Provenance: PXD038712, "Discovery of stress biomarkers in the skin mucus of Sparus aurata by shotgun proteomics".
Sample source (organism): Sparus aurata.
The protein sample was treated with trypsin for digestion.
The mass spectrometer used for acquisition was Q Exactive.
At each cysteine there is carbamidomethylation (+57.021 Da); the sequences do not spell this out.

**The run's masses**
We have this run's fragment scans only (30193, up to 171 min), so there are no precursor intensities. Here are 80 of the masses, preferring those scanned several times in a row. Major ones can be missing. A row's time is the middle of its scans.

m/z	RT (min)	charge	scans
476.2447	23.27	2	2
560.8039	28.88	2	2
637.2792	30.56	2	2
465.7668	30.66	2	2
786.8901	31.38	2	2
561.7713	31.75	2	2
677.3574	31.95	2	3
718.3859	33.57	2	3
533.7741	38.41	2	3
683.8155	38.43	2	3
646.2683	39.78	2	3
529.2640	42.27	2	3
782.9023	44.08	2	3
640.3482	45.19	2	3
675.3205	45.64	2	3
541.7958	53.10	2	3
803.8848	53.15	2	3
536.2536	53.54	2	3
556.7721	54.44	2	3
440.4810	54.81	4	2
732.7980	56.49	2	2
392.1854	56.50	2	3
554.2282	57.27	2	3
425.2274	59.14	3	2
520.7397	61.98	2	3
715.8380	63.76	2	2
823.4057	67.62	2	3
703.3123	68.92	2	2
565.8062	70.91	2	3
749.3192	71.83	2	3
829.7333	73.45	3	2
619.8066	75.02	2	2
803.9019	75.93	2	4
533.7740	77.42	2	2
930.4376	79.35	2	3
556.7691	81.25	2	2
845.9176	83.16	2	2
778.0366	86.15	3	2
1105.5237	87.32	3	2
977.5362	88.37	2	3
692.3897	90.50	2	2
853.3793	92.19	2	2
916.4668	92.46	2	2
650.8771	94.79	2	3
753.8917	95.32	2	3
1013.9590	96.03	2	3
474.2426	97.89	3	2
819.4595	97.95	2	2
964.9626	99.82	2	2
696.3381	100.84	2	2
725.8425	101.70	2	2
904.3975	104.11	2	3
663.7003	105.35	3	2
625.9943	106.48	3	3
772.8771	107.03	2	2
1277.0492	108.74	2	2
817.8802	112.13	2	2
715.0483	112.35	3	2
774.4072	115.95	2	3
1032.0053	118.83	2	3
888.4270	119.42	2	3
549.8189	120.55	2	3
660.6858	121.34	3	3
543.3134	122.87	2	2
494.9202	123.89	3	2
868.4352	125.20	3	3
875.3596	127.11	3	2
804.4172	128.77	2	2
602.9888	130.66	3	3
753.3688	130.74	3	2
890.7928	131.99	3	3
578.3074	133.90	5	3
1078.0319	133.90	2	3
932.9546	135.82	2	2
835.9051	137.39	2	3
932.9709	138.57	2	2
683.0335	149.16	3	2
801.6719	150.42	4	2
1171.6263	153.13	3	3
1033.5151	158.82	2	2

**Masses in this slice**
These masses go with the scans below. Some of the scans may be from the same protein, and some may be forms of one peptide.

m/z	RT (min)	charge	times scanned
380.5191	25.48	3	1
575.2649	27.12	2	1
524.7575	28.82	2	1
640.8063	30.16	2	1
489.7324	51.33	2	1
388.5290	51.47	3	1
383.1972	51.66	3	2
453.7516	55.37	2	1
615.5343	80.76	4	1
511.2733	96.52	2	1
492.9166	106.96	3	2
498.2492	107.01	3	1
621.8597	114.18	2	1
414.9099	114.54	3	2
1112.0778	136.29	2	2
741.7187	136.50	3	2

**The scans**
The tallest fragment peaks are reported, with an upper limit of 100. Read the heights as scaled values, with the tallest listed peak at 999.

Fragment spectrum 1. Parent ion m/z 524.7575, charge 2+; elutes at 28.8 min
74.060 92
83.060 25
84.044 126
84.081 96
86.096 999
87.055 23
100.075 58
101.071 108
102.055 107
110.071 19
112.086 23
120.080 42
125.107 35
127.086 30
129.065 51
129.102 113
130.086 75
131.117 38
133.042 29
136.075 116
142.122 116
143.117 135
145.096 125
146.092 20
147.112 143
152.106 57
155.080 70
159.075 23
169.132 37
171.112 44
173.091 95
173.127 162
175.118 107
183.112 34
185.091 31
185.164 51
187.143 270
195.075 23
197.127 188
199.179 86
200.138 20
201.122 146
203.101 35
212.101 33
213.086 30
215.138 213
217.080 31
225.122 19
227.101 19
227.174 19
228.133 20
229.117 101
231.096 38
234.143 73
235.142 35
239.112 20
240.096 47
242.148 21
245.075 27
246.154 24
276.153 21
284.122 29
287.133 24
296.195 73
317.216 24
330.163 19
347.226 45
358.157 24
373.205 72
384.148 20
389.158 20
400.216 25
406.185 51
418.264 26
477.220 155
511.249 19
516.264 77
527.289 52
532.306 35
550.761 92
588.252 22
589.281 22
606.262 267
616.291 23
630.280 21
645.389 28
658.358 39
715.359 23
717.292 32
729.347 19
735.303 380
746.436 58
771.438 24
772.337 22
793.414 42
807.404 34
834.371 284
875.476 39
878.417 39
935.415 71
Fragment matches: y(1) at 175.118 | y(2) at 246.154 | y(3) at 406.185 | y(4) at 477.220 | y(4)++ at 239.112 | y(5) at 606.262 | y(6) at 735.303 | y(7) at 834.371 | y(8) at 935.415 | b(2) at 215.138 | y(3)-NH3 at 389.158 | y(5)-H2O at 588.252 | y(6)-H2O at 717.292 | b(2)-H2O at 197.127 | b(3)-H2O at 296.195 | a(2) at 187.143 | internal-TV-CO at 173.127 | internal-TV-H2O at 183.112 | internal-TV at 201.122 | internal-VE at 229.117 | internal-TVE at 330.163 | internal-VEE at 358.157 | Imm-T at 74.060 | Imm-E-H2O at 84.044 | Imm-L/I at 86.096 | Imm-E at 102.055 | Imm-R-NH3 at 112.086 | Imm-C(cam) at 133.042
Sequence: LTVEEACAR
Match confidence: firm
Protein: Desmoplakin b (LOC115591463, A0A671W225)

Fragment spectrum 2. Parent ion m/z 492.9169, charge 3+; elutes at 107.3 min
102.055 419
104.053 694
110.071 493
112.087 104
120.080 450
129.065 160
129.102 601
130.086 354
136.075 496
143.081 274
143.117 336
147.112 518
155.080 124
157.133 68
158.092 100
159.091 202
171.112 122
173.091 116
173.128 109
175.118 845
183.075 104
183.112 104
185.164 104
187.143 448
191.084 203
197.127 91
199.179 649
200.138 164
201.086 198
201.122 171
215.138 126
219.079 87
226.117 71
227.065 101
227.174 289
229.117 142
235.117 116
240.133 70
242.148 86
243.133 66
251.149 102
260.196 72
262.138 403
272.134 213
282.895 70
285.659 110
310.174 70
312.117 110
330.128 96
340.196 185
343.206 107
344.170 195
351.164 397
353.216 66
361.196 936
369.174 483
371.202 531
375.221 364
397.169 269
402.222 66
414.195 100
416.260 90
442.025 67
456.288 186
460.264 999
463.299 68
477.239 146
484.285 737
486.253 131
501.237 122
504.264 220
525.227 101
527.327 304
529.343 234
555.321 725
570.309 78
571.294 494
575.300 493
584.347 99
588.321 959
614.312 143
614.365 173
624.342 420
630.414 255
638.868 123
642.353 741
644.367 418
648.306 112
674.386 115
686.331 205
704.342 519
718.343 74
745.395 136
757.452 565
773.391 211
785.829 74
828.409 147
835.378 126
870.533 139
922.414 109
Fragment matches: y(1) at 147.112 | y(2) at 262.138 | y(3) at 375.221 | y(4) at 504.264 | y(5) at 575.300 | y(6) at 704.342 | y(7) at 835.378 | y(8) at 922.414 | b(2) at 272.134 | b(3) at 371.202 | b(4) at 484.285 | b(5) at 555.321 | b(6) at 642.353 | b(7) at 773.391 | y(1)-H2O at 129.102 | y(1)-NH3 at 130.086 | y(4)-H2O at 486.253 | y(6)-H2O at 686.331 | b(6)-H2O at 624.342 | a(3) at 343.206 | a(4) at 456.288 | a(5) at 527.327 | a(7) at 745.395 | internal-EAE-H2O at 312.117 | internal-EAE at 330.128 | Imm-E at 102.055 | Imm-M at 104.053 | Imm-R-NH3 at 112.087
Sequence: RDVLASMEAELDK
Match confidence: firm
Protein: Desmoplakin b (LOC115591463, A0A671W225)

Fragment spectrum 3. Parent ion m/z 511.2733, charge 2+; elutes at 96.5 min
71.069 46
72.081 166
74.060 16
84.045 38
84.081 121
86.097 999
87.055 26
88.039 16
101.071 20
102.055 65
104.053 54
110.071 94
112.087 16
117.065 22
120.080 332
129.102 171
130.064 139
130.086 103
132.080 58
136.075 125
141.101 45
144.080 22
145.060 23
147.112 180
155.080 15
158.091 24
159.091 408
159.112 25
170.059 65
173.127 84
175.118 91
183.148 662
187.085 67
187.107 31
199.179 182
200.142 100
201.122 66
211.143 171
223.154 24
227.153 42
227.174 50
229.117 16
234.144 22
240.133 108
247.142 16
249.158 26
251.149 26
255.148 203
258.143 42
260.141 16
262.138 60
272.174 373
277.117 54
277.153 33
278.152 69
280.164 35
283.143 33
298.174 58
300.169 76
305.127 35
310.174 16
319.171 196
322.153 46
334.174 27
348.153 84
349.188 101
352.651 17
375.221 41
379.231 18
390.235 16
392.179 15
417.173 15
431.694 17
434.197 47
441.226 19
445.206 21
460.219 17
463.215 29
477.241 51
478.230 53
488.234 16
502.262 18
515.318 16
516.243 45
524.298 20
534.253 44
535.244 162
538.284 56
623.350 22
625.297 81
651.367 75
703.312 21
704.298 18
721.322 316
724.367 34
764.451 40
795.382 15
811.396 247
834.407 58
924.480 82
Fragment matches: y(1) at 147.112 | y(2) at 278.152 | y(3) at 349.188 | y(4) at 478.230 | y(5) at 625.297 | y(6) at 724.367 | y(7) at 811.396 | y(8) at 924.480 | b(2) at 211.143 | b(3) at 298.174 | y(1)-H2O at 129.102 | y(1)-NH3 at 130.086 | y(2)-H2O at 260.141 | y(4)-H2O at 460.219 | b(3)-H2O at 280.164 | b(4)-H2O at 379.231 | a(2) at 183.148 | precursor-H2O++ at 502.262 | internal-SV-CO at 159.112 | internal-LS-CO at 173.127 | internal-SV at 187.107 | internal-LS at 201.122 | internal-VF at 247.142 | internal-FE at 277.117 | internal-SVF at 334.174 | internal-FEA at 348.153 | internal-SVFE at 463.215 | Imm-V at 72.081 | Imm-E-H2O at 84.045 | Imm-K-NH3 at 84.081 | Imm-L/I at 86.097 | Imm-E at 102.055 | Imm-M at 104.053 | Imm-F at 120.080
Sequence: PLSVFEAMK
Match confidence: firm
Protein: Desmoplakin b (LOC115591463, A0A671W225)

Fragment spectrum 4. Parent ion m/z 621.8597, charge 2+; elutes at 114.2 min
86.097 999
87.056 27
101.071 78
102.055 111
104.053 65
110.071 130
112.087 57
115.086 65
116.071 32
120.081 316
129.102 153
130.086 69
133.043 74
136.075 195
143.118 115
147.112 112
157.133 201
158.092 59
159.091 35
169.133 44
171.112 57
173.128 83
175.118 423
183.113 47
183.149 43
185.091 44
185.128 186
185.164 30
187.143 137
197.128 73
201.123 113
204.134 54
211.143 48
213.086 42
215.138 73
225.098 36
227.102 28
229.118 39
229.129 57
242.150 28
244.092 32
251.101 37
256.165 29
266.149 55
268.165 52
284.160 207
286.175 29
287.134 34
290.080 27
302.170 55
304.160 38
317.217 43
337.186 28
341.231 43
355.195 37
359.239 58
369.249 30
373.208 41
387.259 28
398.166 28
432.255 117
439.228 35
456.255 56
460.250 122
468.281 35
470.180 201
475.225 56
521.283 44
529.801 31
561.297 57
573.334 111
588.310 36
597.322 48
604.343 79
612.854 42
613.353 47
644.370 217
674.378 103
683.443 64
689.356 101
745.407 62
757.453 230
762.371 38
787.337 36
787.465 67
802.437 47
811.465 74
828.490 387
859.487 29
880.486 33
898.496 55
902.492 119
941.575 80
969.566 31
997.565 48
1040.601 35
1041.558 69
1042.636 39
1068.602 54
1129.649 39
Fragment matches: y(1) at 175.118 | y(4) at 432.255 | y(5) at 561.297 | y(6) at 674.378 | y(7) at 787.465 | y(8) at 902.492 | y(9)++ at 529.801 | b(2) at 185.128 | b(3) at 341.231 | b(4) at 456.255 | b(7) at 811.465 | b(8) at 898.496 | b(9) at 997.565 | b(10) at 1068.602 | y(1)-NH3 at 158.092 | y(2)-NH3 at 229.129 | y(9)-NH3 at 1041.558 | y(9)-NH3++ at 521.283 | b(4)-NH3 at 439.228 | b(8)-H2O at 880.486 | a(2) at 157.133 | a(9) at 969.566 | a(10) at 1040.601 | precursor-H2O++ at 612.854 | precursor-NH3++ at 613.353 | Imm-L/I at 86.097 | Imm-E at 102.055 | Imm-R-NH3 at 112.087
Sequence: ALRDLLESVAR
Match confidence: firm
Protein: Desmoplakin b (LOC115591463, A0A671W225)

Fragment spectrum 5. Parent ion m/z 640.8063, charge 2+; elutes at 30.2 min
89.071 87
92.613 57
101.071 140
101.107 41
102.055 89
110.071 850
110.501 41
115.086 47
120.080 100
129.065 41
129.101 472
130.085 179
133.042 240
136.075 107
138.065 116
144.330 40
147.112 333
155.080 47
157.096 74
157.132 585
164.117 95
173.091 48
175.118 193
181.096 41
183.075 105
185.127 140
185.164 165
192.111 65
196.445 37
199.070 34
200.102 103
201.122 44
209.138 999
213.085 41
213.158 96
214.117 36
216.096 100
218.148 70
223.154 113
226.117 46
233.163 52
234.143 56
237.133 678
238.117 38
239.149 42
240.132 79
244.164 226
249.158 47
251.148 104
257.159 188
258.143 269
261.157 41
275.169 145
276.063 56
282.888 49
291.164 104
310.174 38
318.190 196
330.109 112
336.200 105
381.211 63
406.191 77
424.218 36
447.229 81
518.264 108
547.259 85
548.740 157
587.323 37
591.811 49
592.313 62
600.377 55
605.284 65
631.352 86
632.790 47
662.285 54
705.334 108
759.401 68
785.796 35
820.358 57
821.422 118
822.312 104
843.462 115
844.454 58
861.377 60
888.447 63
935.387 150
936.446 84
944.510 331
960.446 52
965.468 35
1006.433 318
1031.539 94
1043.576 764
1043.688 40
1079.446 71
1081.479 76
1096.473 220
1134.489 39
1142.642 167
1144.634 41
Fragment matches: y(1) at 147.112 | y(2) at 275.169 | y(6) at 821.422 | y(7) at 936.446 | y(8) at 1096.473 | y(8)++ at 548.740 | y(9)++ at 605.284 | b(2) at 185.127 | b(8) at 1006.433 | b(9) at 1134.489 | y(1)-H2O at 129.101 | y(1)-NH3 at 130.085 | y(2)-H2O at 257.159 | y(2)-NH3 at 258.143 | y(8)-NH3 at 1079.446 | a(2) at 157.132 | internal-DFRQ at 547.259 | Imm-Q at 101.071 | Imm-K at 101.107 | Imm-F at 120.080 | Imm-C(cam) at 133.042
Sequence: ALCDFRQDQK
Match confidence: firm
Protein: Desmoplakin b (LOC115591463, A0A671W225)
Probable second peptide in the scan: HVVTNEVVVQR (2+), giving y(1) at 175.118 | b(2) at 237.133 | b(3) at 336.200 | y(5) at 600.377 | y(7) at 843.462 | y(8) at 944.510 | y(9) at 1043.576 | y(10) at 1142.642

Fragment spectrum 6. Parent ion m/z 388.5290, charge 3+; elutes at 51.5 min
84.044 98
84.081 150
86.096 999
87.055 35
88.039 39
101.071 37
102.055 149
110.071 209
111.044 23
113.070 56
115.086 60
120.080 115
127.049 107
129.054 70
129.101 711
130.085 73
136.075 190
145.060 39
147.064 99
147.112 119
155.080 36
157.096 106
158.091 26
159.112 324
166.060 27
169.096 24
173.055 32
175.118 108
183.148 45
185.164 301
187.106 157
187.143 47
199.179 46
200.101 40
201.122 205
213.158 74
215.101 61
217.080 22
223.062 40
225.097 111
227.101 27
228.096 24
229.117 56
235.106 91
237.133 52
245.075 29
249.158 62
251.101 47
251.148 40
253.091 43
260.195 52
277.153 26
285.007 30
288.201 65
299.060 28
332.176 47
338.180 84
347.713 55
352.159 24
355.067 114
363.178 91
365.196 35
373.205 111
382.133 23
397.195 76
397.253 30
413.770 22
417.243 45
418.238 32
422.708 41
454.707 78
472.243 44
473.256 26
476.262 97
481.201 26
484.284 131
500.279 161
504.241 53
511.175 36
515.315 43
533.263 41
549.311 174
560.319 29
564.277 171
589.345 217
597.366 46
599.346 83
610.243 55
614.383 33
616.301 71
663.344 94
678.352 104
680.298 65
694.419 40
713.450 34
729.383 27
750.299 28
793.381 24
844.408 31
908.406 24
Fragment matches: y(1) at 147.112 | y(3) at 418.238 | y(4) at 533.263 | y(5) at 680.298 | y(6) at 793.381 | y(6)++ at 397.195 | y(7) at 908.406 | y(7)++ at 454.707 | y(8)++ at 504.241 | b(2) at 157.096 | y(1)-NH3 at 130.085 | y(5)-CH4SO at 616.301 | y(6)-CH4SO at 729.383 | y(6)-CH4SO++ at 365.196 | y(7)-CH4SO at 844.408 | y(7)-CH4SO++ at 422.708 | y(8)-CH4SO++ at 472.243 | a(2) at 129.101 | Imm-K-NH3 at 84.081 | Imm-L/I at 86.096 | Imm-D at 88.039
Sequence: GVVDIM[+15.9949]DRDK
Match confidence: firm
Protein: Desmoplakin b (LOC115591463, A0A671W225)

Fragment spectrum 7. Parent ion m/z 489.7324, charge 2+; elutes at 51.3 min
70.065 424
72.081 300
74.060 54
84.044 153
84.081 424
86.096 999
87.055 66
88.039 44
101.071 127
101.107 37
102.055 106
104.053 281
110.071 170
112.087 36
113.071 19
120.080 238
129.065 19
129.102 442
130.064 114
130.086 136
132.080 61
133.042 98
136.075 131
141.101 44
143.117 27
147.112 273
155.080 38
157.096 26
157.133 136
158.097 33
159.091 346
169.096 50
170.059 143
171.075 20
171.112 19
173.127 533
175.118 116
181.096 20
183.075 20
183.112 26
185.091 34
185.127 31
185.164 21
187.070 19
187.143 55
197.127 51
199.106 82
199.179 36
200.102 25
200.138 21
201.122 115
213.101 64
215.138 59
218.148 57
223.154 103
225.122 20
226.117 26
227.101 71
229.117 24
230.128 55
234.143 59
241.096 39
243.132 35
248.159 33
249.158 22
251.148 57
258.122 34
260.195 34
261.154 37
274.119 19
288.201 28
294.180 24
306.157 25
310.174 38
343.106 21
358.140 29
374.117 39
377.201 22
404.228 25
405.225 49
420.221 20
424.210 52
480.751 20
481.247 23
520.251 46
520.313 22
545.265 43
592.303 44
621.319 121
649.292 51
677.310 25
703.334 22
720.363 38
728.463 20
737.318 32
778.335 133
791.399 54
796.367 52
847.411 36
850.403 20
Fragment matches: y(1) at 175.118 | y(2) at 306.157 | y(3) at 405.225 | y(4) at 520.251 | y(5) at 649.292 | y(6) at 778.335 | b(2) at 201.122 | b(2)-H2O at 183.112 | a(2) at 173.127 | internal-EED at 374.117 | Imm-V at 72.081 | Imm-E-H2O at 84.044 | Imm-L/I at 86.096 | Imm-D at 88.039 | Imm-E at 102.055 | Imm-M at 104.053 | Imm-R-NH3 at 112.087
Sequence: SLEEDVMR
Match confidence: firm
Protein: a variant or close relative of Desmoplakin b (LOC115591463, A0A671W225)

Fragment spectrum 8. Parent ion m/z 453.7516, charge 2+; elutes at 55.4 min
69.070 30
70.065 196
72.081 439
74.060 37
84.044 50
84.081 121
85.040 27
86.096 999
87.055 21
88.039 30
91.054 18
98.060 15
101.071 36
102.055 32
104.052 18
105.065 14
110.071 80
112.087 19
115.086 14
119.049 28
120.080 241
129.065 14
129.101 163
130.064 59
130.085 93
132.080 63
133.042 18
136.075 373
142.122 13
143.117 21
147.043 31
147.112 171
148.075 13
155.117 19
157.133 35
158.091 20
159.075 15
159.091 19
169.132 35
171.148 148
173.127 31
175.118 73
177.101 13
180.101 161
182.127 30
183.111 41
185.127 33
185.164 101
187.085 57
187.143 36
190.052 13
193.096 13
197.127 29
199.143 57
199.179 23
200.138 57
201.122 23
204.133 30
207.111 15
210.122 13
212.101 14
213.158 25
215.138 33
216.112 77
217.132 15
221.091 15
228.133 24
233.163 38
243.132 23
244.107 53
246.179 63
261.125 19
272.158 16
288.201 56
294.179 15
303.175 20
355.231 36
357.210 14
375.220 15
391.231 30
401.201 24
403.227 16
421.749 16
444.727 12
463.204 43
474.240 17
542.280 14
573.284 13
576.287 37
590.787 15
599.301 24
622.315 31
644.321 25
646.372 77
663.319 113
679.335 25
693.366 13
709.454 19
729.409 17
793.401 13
Fragment matches: y(1) at 147.112 | y(2) at 246.179 | y(3) at 375.220 | y(6) at 646.372 | y(7) at 793.401 | b(2) at 261.125 | y(1)-H2O at 129.101 | y(1)-NH3 at 130.085 | y(3)-H2O at 357.210 | y(7)-CH4SO at 729.409 | b(2)-CH4SO at 197.127 | precursor-CH4SO++ at 421.749 | internal-SAL at 272.158 | internal-SALE at 401.201 | Imm-V at 72.081 | Imm-E-H2O at 84.044 | Imm-K-NH3 at 84.081 | Imm-L/I at 86.096 | Imm-E at 102.055 | Imm-M at 104.052
Sequence: LM[+15.9949]SALEVK
Match confidence: firm
Protein: Desmoplakin b (LOC115591463, A0A671W225)

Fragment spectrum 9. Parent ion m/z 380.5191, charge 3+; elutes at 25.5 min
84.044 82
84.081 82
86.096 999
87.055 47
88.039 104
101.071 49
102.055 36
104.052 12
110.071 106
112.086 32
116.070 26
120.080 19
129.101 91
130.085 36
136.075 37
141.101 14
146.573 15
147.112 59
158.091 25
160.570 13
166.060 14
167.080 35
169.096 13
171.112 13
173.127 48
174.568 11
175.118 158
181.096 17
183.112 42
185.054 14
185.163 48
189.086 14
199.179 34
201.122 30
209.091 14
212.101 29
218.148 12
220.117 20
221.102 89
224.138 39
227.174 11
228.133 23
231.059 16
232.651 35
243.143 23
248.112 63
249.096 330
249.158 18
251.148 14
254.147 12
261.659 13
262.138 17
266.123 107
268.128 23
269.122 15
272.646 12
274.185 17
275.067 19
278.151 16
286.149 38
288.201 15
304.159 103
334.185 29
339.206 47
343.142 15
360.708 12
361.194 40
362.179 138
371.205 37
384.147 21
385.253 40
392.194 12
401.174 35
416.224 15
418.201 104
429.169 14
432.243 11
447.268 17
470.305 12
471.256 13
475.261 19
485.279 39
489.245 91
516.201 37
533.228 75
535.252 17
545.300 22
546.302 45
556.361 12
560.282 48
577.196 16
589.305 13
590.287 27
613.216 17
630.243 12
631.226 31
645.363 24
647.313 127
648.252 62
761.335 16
Fragment matches: y(1) at 175.118 | y(2) at 304.159 | y(3) at 418.201 | y(4) at 533.228 | y(5) at 648.252 | y(6) at 761.335 | b(2) at 266.123 | y(1)-NH3 at 158.091 | y(2)-H2O at 286.149 | y(3)-NH3 at 401.174 | y(4)-NH3 at 516.201 | y(5)-H2O at 630.243 | y(5)-NH3 at 631.226 | b(2)-H2O at 248.112 | b(2)-NH3 at 249.096 | b(3)-H2O at 361.194 | b(3)-NH3 at 362.179 | b(4)-NH3 at 475.261 | b(5)-H2O at 589.305 | b(5)-NH3 at 590.287 | a(1) at 101.071 | internal-LL-CO at 199.179 | internal-LL at 227.174 | internal-DD at 231.059 | internal-HL at 251.148 | Imm-E-H2O at 84.044 | Imm-L/I at 86.096 | Imm-N at 87.055 | Imm-D at 88.039 | Imm-E at 102.055 | Imm-H at 110.071 | Imm-R-NH3 at 112.086
Sequence: QHLLDDNER
Match confidence: firm
Protein: Desmoplakin b (LOC115591463, A0A671W225)

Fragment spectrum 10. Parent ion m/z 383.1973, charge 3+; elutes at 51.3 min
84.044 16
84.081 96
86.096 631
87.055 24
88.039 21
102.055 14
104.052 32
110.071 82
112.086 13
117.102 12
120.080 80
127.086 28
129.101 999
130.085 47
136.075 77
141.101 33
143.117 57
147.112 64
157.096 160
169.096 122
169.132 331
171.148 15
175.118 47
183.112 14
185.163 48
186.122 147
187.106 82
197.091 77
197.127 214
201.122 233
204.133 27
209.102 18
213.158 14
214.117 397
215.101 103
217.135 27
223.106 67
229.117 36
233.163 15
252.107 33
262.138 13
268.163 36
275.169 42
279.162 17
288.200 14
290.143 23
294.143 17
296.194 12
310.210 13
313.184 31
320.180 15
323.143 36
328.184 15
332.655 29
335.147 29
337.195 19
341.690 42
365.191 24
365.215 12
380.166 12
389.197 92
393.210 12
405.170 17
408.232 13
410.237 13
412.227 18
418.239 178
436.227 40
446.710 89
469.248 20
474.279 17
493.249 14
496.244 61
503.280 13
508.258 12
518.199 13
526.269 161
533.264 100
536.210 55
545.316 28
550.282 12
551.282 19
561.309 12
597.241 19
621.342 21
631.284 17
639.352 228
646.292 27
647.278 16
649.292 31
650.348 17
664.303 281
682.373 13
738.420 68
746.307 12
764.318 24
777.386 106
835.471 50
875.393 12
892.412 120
Compared with scan 6, this peptide measures about 16.00 Da lighter. The peaks in common include that scan's b(2), y(1), y(3) and y(4). Shifted by that mass, divided by the ion's charge: scan 6's y(5) to 664.303, y(6) to 777.386, y(6)++ to 389.197, y(7) to 892.412, y(7)++ to 446.710.
Fragment matches: y(1) at 147.112 | y(2) at 262.138 | y(3) at 418.239 | y(4) at 533.264 | y(5) at 664.303 | y(5)++ at 332.655 | y(6) at 777.386 | y(6)++ at 389.197 | y(7) at 892.412 | y(7)++ at 446.710 | y(8)++ at 496.244 | b(2) at 157.096 | y(1)-NH3 at 130.085 | y(5)-H2O at 646.292 | y(5)-NH3 at 647.278 | y(7)-NH3 at 875.393 | a(2) at 129.101 | internal-VD-CO at 187.106 | internal-DI-CO at 201.122 | internal-VD at 215.101 | internal-DI at 229.117 | internal-VDI at 328.184 | internal-MDRD at 518.199 | Imm-K-NH3 at 84.081 | Imm-L/I at 86.096 | Imm-D at 88.039 | Imm-M at 104.052 | Imm-R-NH3 at 112.086
Sequence: GVVDIMDRDK
Match confidence: firm
Protein: Desmoplakin b (LOC115591463, A0A671W225)

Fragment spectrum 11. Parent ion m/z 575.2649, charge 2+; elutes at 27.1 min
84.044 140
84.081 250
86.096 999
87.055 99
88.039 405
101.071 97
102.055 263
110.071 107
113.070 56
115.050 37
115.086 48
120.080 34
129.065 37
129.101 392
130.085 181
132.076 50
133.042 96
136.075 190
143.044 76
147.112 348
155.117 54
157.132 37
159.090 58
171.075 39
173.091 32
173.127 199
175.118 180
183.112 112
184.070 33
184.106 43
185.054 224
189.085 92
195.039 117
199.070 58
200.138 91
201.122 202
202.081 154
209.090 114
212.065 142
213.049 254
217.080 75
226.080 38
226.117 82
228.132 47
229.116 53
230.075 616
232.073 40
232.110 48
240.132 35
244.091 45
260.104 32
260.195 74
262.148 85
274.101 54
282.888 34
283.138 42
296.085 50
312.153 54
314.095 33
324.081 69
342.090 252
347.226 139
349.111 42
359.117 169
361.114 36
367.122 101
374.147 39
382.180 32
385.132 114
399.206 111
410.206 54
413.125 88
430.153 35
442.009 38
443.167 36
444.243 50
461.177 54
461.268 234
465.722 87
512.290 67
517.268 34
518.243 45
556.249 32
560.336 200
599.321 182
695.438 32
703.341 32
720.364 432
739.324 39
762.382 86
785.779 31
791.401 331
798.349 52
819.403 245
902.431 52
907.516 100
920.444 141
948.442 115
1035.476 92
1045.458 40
Fragment matches: y(1) at 147.112 | y(2) at 260.195 | y(3) at 347.226 | y(4) at 461.268 | y(5) at 560.336 | y(6) at 720.364 | y(7) at 791.401 | y(8) at 920.444 | b(2) at 230.075 | b(3) at 359.117 | b(4) at 430.153 | y(1)-H2O at 129.101 | y(1)-NH3 at 130.085 | y(4)-NH3 at 444.243 | y(6)-NH3 at 703.341 | y(8)-H2O at 902.431 | b(2)-H2O at 212.065 | b(2)-NH3 at 213.049 | b(3)-NH3 at 342.090 | b(4)-NH3 at 413.125 | a(1) at 88.039 | a(2) at 202.081 | internal-SI-CO at 173.127 | internal-SI-H2O at 183.112 | internal-SI at 201.122 | internal-NE-H2O at 226.080 | internal-AC at 232.073 | internal-CV-CO at 232.110 | internal-NE at 244.091 | internal-CV at 260.104 | internal-EAC at 361.114 | internal-CVN at 374.147 | internal-CVNS at 461.177 | Imm-E-H2O at 84.044 | Imm-K-NH3 at 84.081 | Imm-L/I at 86.096 | Imm-N at 87.055 | Imm-E at 102.055 | Imm-C(cam) at 133.042
Sequence: DNEACVNSIK
Match confidence: firm
Protein: Desmoplakin b (LOC115591463, A0A671W225)

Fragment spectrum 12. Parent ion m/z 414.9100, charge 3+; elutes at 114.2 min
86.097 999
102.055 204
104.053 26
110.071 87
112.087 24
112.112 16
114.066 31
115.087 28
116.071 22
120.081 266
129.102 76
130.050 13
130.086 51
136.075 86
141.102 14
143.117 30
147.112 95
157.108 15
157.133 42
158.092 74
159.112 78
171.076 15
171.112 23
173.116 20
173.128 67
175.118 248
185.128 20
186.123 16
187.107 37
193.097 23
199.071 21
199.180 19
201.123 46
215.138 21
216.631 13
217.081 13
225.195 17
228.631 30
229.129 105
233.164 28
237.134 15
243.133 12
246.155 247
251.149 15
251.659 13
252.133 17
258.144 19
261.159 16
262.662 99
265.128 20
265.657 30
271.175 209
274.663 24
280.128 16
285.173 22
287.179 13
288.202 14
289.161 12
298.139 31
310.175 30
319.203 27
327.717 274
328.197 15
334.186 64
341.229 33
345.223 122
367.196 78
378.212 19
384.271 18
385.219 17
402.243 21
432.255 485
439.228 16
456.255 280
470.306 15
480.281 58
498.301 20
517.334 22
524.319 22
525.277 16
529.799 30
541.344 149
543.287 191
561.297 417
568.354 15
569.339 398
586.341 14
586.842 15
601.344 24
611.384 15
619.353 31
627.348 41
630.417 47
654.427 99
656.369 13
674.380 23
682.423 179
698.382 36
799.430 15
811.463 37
The same neutral mass as scan 4, at another charge and at about the same time. Recurring here: that scan's b(3), b(4), b(7), y(1), y(4), y(5), y(6) and y(9)++.
Fragment matches: y(1) at 175.118 | y(2) at 246.155 | y(3) at 345.223 | y(3)++ at 173.116 | y(4) at 432.255 | y(4)++ at 216.631 | y(5) at 561.297 | y(6) at 674.380 | y(9)++ at 529.799 | y(10)++ at 586.341 | b(2) at 185.128 | b(3) at 341.229 | b(4) at 456.255 | b(4)++ at 228.631 | b(5) at 569.339 | b(5)++ at 285.173 | b(6) at 682.423 | b(7) at 811.463 | y(1)-H2O at 157.108 | y(1)-NH3 at 158.092 | y(2)-NH3 at 229.129 | y(3)-NH3 at 328.197 | y(5)-H2O at 543.287 | y(6)-H2O at 656.369 | b(4)-NH3 at 439.228 | a(2) at 157.133 | a(5) at 541.344 | a(6) at 654.427 | internal-VA-CO at 143.117 | internal-SV-CO at 159.112 | internal-VA at 171.112 | internal-SV at 187.107 | internal-ES-H2O at 199.071 | internal-LE-CO at 215.138 | internal-ES at 217.081 | internal-LE at 243.133 | internal-SVA at 258.144 | internal-LRD at 385.219 | internal-LRDL at 498.301 | Imm-L/I at 86.097 | Imm-E at 102.055 | Imm-R-NH3 at 112.087 | y(10)++ isotope at 586.842
Sequence: ALRDLLESVAR
Match confidence: firm
Protein: Desmoplakin b (LOC115591463, A0A671W225)

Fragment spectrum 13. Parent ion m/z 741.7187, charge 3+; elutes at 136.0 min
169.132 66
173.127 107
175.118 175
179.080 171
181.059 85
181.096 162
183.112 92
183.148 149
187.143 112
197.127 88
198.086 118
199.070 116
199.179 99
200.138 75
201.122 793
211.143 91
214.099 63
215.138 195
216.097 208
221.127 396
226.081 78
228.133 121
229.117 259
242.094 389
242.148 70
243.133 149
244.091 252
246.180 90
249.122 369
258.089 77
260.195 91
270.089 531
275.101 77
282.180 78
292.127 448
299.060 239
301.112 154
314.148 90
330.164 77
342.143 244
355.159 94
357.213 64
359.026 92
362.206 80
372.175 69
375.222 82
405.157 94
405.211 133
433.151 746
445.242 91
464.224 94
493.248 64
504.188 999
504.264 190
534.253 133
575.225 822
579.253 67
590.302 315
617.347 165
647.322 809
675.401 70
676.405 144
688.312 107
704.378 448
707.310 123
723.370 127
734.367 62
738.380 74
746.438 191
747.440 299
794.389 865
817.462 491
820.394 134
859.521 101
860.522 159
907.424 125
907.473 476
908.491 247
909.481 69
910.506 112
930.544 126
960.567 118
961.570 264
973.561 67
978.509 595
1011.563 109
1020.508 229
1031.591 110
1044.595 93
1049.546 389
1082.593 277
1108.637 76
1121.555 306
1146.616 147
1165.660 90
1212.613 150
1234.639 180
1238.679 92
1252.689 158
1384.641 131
Fragment matches: y(2) at 246.180 | y(3) at 375.222 | y(4) at 504.264 | y(5) at 617.347 | y(6) at 704.378 | y(7) at 817.462 | y(8) at 930.544 | y(9) at 1031.591 | y(10) at 1146.616 | b(2) at 292.127 | b(3) at 405.211 | b(4) at 534.253 | b(6) at 734.367 | y(3)-H2O at 357.213 | b(2)-NH3 at 275.101
Sequence: YQLELSQSQDTLLSIEEVK
Match confidence: good
Protein: Desmoplakin b (LOC115591463, A0A671W225)

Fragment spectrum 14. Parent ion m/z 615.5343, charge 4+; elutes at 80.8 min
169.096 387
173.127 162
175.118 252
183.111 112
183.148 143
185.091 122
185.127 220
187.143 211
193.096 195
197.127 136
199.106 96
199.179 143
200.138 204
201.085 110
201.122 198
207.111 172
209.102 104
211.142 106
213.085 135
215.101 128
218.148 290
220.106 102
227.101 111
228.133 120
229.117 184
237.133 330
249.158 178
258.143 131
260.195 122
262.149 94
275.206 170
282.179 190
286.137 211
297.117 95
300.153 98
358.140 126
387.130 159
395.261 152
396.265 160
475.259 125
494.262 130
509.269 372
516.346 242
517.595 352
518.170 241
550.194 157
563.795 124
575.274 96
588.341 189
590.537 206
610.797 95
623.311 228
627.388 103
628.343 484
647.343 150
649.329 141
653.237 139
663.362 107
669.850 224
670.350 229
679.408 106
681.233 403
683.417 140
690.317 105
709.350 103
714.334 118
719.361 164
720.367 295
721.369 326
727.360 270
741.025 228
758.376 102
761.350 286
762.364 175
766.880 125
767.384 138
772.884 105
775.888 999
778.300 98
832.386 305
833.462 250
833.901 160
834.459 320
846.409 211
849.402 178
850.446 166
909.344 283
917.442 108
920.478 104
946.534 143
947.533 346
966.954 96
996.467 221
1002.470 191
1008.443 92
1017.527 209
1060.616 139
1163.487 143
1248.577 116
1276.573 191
Fragment matches: y(2) at 275.206 | y(5) at 516.346 | y(6) at 679.408 | y(12)++ at 669.850 | y(13)++ at 727.360 | y(14)++ at 775.888 | y(14)+++ at 517.595 | b(3) at 358.140 | b(4) at 518.170 | b(5) at 681.233 | b(7) at 909.344 | y(14)-H2O++ at 766.880 | a(5) at 653.237 | y(12)++ isotope at 670.350 | y(14)-H2O++ isotope at 767.384
Sequence: MPECYLDPDTERDASYGALKK
Match confidence: good
Protein: Desmoplakin b (LOC115591463, A0A671W225)

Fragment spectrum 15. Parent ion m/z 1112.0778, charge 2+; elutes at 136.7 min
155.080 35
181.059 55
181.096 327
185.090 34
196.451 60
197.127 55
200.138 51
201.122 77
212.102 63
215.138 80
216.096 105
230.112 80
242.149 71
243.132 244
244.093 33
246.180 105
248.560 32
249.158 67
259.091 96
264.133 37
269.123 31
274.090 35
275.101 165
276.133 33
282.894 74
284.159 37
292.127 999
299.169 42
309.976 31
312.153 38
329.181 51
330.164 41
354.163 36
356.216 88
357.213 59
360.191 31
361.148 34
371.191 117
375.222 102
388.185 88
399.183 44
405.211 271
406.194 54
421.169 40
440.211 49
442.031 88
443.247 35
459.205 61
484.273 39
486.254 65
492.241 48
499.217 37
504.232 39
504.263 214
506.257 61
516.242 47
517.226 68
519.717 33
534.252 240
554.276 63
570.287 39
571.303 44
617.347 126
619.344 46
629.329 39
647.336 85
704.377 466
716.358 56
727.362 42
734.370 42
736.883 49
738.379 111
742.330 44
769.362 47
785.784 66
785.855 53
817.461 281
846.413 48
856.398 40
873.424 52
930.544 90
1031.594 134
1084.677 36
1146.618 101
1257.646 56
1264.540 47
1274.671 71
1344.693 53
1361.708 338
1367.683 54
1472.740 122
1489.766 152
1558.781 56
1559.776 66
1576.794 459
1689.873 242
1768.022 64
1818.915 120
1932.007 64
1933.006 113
The same neutral mass as scan 13, at another charge. Recurring here: that scan's y(3), y(4), y(5), y(6), y(7), y(8), y(9) and y(10).
Fragment matches: y(2) at 246.180 | y(3) at 375.222 | y(4) at 504.263 | y(5) at 617.347 | y(6) at 704.377 | y(7) at 817.461 | y(8) at 930.544 | y(9) at 1031.594 | y(10) at 1146.618 | y(11) at 1274.671 | y(12) at 1361.708 | y(13) at 1489.766 | y(14) at 1576.794 | y(15) at 1689.873 | y(16) at 1818.915 | y(17) at 1932.007 | b(2) at 292.127 | b(3) at 405.211 | b(4) at 534.252 | b(5) at 647.336 | b(6) at 734.370 | y(3)-H2O at 357.213 | y(4)-H2O at 486.254 | y(11)-NH3 at 1257.646 | y(12)-NH3 at 1344.693 | y(13)-NH3 at 1472.740 | y(14)-H2O at 1558.781 | y(14)-NH3 at 1559.776 | b(2)-NH3 at 275.101 | b(3)-NH3 at 388.185 | b(4)-H2O at 516.242 | b(4)-NH3 at 517.226 | b(5)-H2O at 629.329 | b(6)-H2O at 716.358 | a(2) at 264.133 | a(4) at 506.257 | a(5) at 619.344 | internal-TL-H2O at 197.127 | internal-LS at 201.122 | internal-TL at 215.138 | internal-SQ at 216.096 | internal-QL at 242.149 | internal-LE at 243.132 | internal-QD at 244.093 | internal-EE at 259.091 | internal-ELS-H2O at 312.153 | internal-LSQ at 329.181 | internal-ELS at 330.164 | internal-LEL at 356.216 | internal-QLE at 371.191 | internal-LELS at 443.247 | internal-SIEE at 459.205 | internal-QLEL at 484.273 | y(17) isotope at 1933.006
Sequence: YQLELSQSQDTLLSIEEVK
Match confidence: firm
Protein: Desmoplakin b (LOC115591463, A0A671W225)

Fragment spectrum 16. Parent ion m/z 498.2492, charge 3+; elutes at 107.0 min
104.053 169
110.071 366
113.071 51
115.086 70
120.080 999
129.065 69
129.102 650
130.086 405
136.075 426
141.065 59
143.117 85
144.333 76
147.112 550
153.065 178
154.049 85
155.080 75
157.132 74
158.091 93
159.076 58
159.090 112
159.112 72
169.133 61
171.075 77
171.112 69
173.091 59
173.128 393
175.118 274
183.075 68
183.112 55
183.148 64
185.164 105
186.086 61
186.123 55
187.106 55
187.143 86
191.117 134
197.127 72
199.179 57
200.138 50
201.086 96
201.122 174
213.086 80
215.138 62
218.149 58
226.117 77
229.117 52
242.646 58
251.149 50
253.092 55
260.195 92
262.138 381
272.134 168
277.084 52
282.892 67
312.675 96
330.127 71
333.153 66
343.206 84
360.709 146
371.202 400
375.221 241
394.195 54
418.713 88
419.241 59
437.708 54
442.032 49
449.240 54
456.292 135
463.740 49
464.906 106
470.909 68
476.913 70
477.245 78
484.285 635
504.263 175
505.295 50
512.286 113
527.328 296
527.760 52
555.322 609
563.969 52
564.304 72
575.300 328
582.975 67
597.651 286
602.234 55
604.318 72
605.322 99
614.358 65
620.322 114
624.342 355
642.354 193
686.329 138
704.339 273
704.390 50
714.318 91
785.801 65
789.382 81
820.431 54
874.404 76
Compared with scan 2, the neutral mass is about 16.00 Da heavier. Shared peaks include scan 2's b(5), b(6), y(1), y(2), y(3), y(4), y(5) and y(6). Moved by the same mass: scan 2's b(7) to 789.382.
Fragment matches: y(1) at 147.112 | y(2) at 262.138 | y(3) at 375.221 | y(4) at 504.263 | y(5) at 575.300 | y(6) at 704.339 | b(2) at 272.134 | b(3) at 371.202 | b(4) at 484.285 | b(4)++ at 242.646 | b(5) at 555.322 | b(6) at 642.354 | b(7) at 789.382 | y(1)-H2O at 129.102 | y(1)-NH3 at 130.086 | y(6)-H2O at 686.329 | y(8)-CH4SO at 874.404 | b(6)-H2O at 624.342 | b(6)-H2O++ at 312.675 | a(3) at 343.206 | a(4) at 456.292 | a(5) at 527.328 | a(6) at 614.358 | precursor-CH4SO+++ at 476.913 | internal-EAE at 330.127 | Imm-M at 104.053 | precursor-CH4SO+++ isotope at 477.245
Sequence: RDVLASM[+15.9949]EAELDK
Match confidence: firm
Protein: Desmoplakin b (LOC115591463, A0A671W225)

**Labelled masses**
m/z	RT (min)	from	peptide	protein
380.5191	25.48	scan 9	QHLLDDNER	Desmoplakin b (A0A671W225)
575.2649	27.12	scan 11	DNEACVNSIK	Desmoplakin b (A0A671W225)
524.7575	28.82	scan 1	LTVEEACAR	Desmoplakin b (A0A671W225)
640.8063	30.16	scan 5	ALCDFRQDQK	Desmoplakin b (A0A671W225)
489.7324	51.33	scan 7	SLEEDVMR	a variant or close relative of Desmoplakin b (A0A671W225)
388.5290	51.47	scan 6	GVVDIM[+15.9949]DRDK	Desmoplakin b (A0A671W225)
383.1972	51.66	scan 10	GVVDIMDRDK	Desmoplakin b (A0A671W225)
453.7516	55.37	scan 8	LM[+15.9949]SALEVK	Desmoplakin b (A0A671W225)
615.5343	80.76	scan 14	MPECYLDPDTERDASYGALKK	Desmoplakin b (A0A671W225)
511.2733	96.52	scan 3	PLSVFEAMK	Desmoplakin b (A0A671W225)
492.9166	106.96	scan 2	RDVLASMEAELDK	Desmoplakin b (A0A671W225)
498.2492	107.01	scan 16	RDVLASM[+15.9949]EAELDK	Desmoplakin b (A0A671W225)
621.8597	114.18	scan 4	ALRDLLESVAR	Desmoplakin b (A0A671W225)
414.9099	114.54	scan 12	ALRDLLESVAR	Desmoplakin b (A0A671W225)
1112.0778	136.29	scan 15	YQLELSQSQDTLLSIEEVK	Desmoplakin b (A0A671W225)
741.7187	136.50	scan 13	YQLELSQSQDTLLSIEEVK	Desmoplakin b (A0A671W225)

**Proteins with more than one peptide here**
- Scans 1, 2, 3, 4, 5, 6, 7, 8, 9, 10, 11, 12, 13, 14, 15 and 16: 12 peptides of Desmoplakin b (LOC115591463, A0A671W225) or of its close relatives.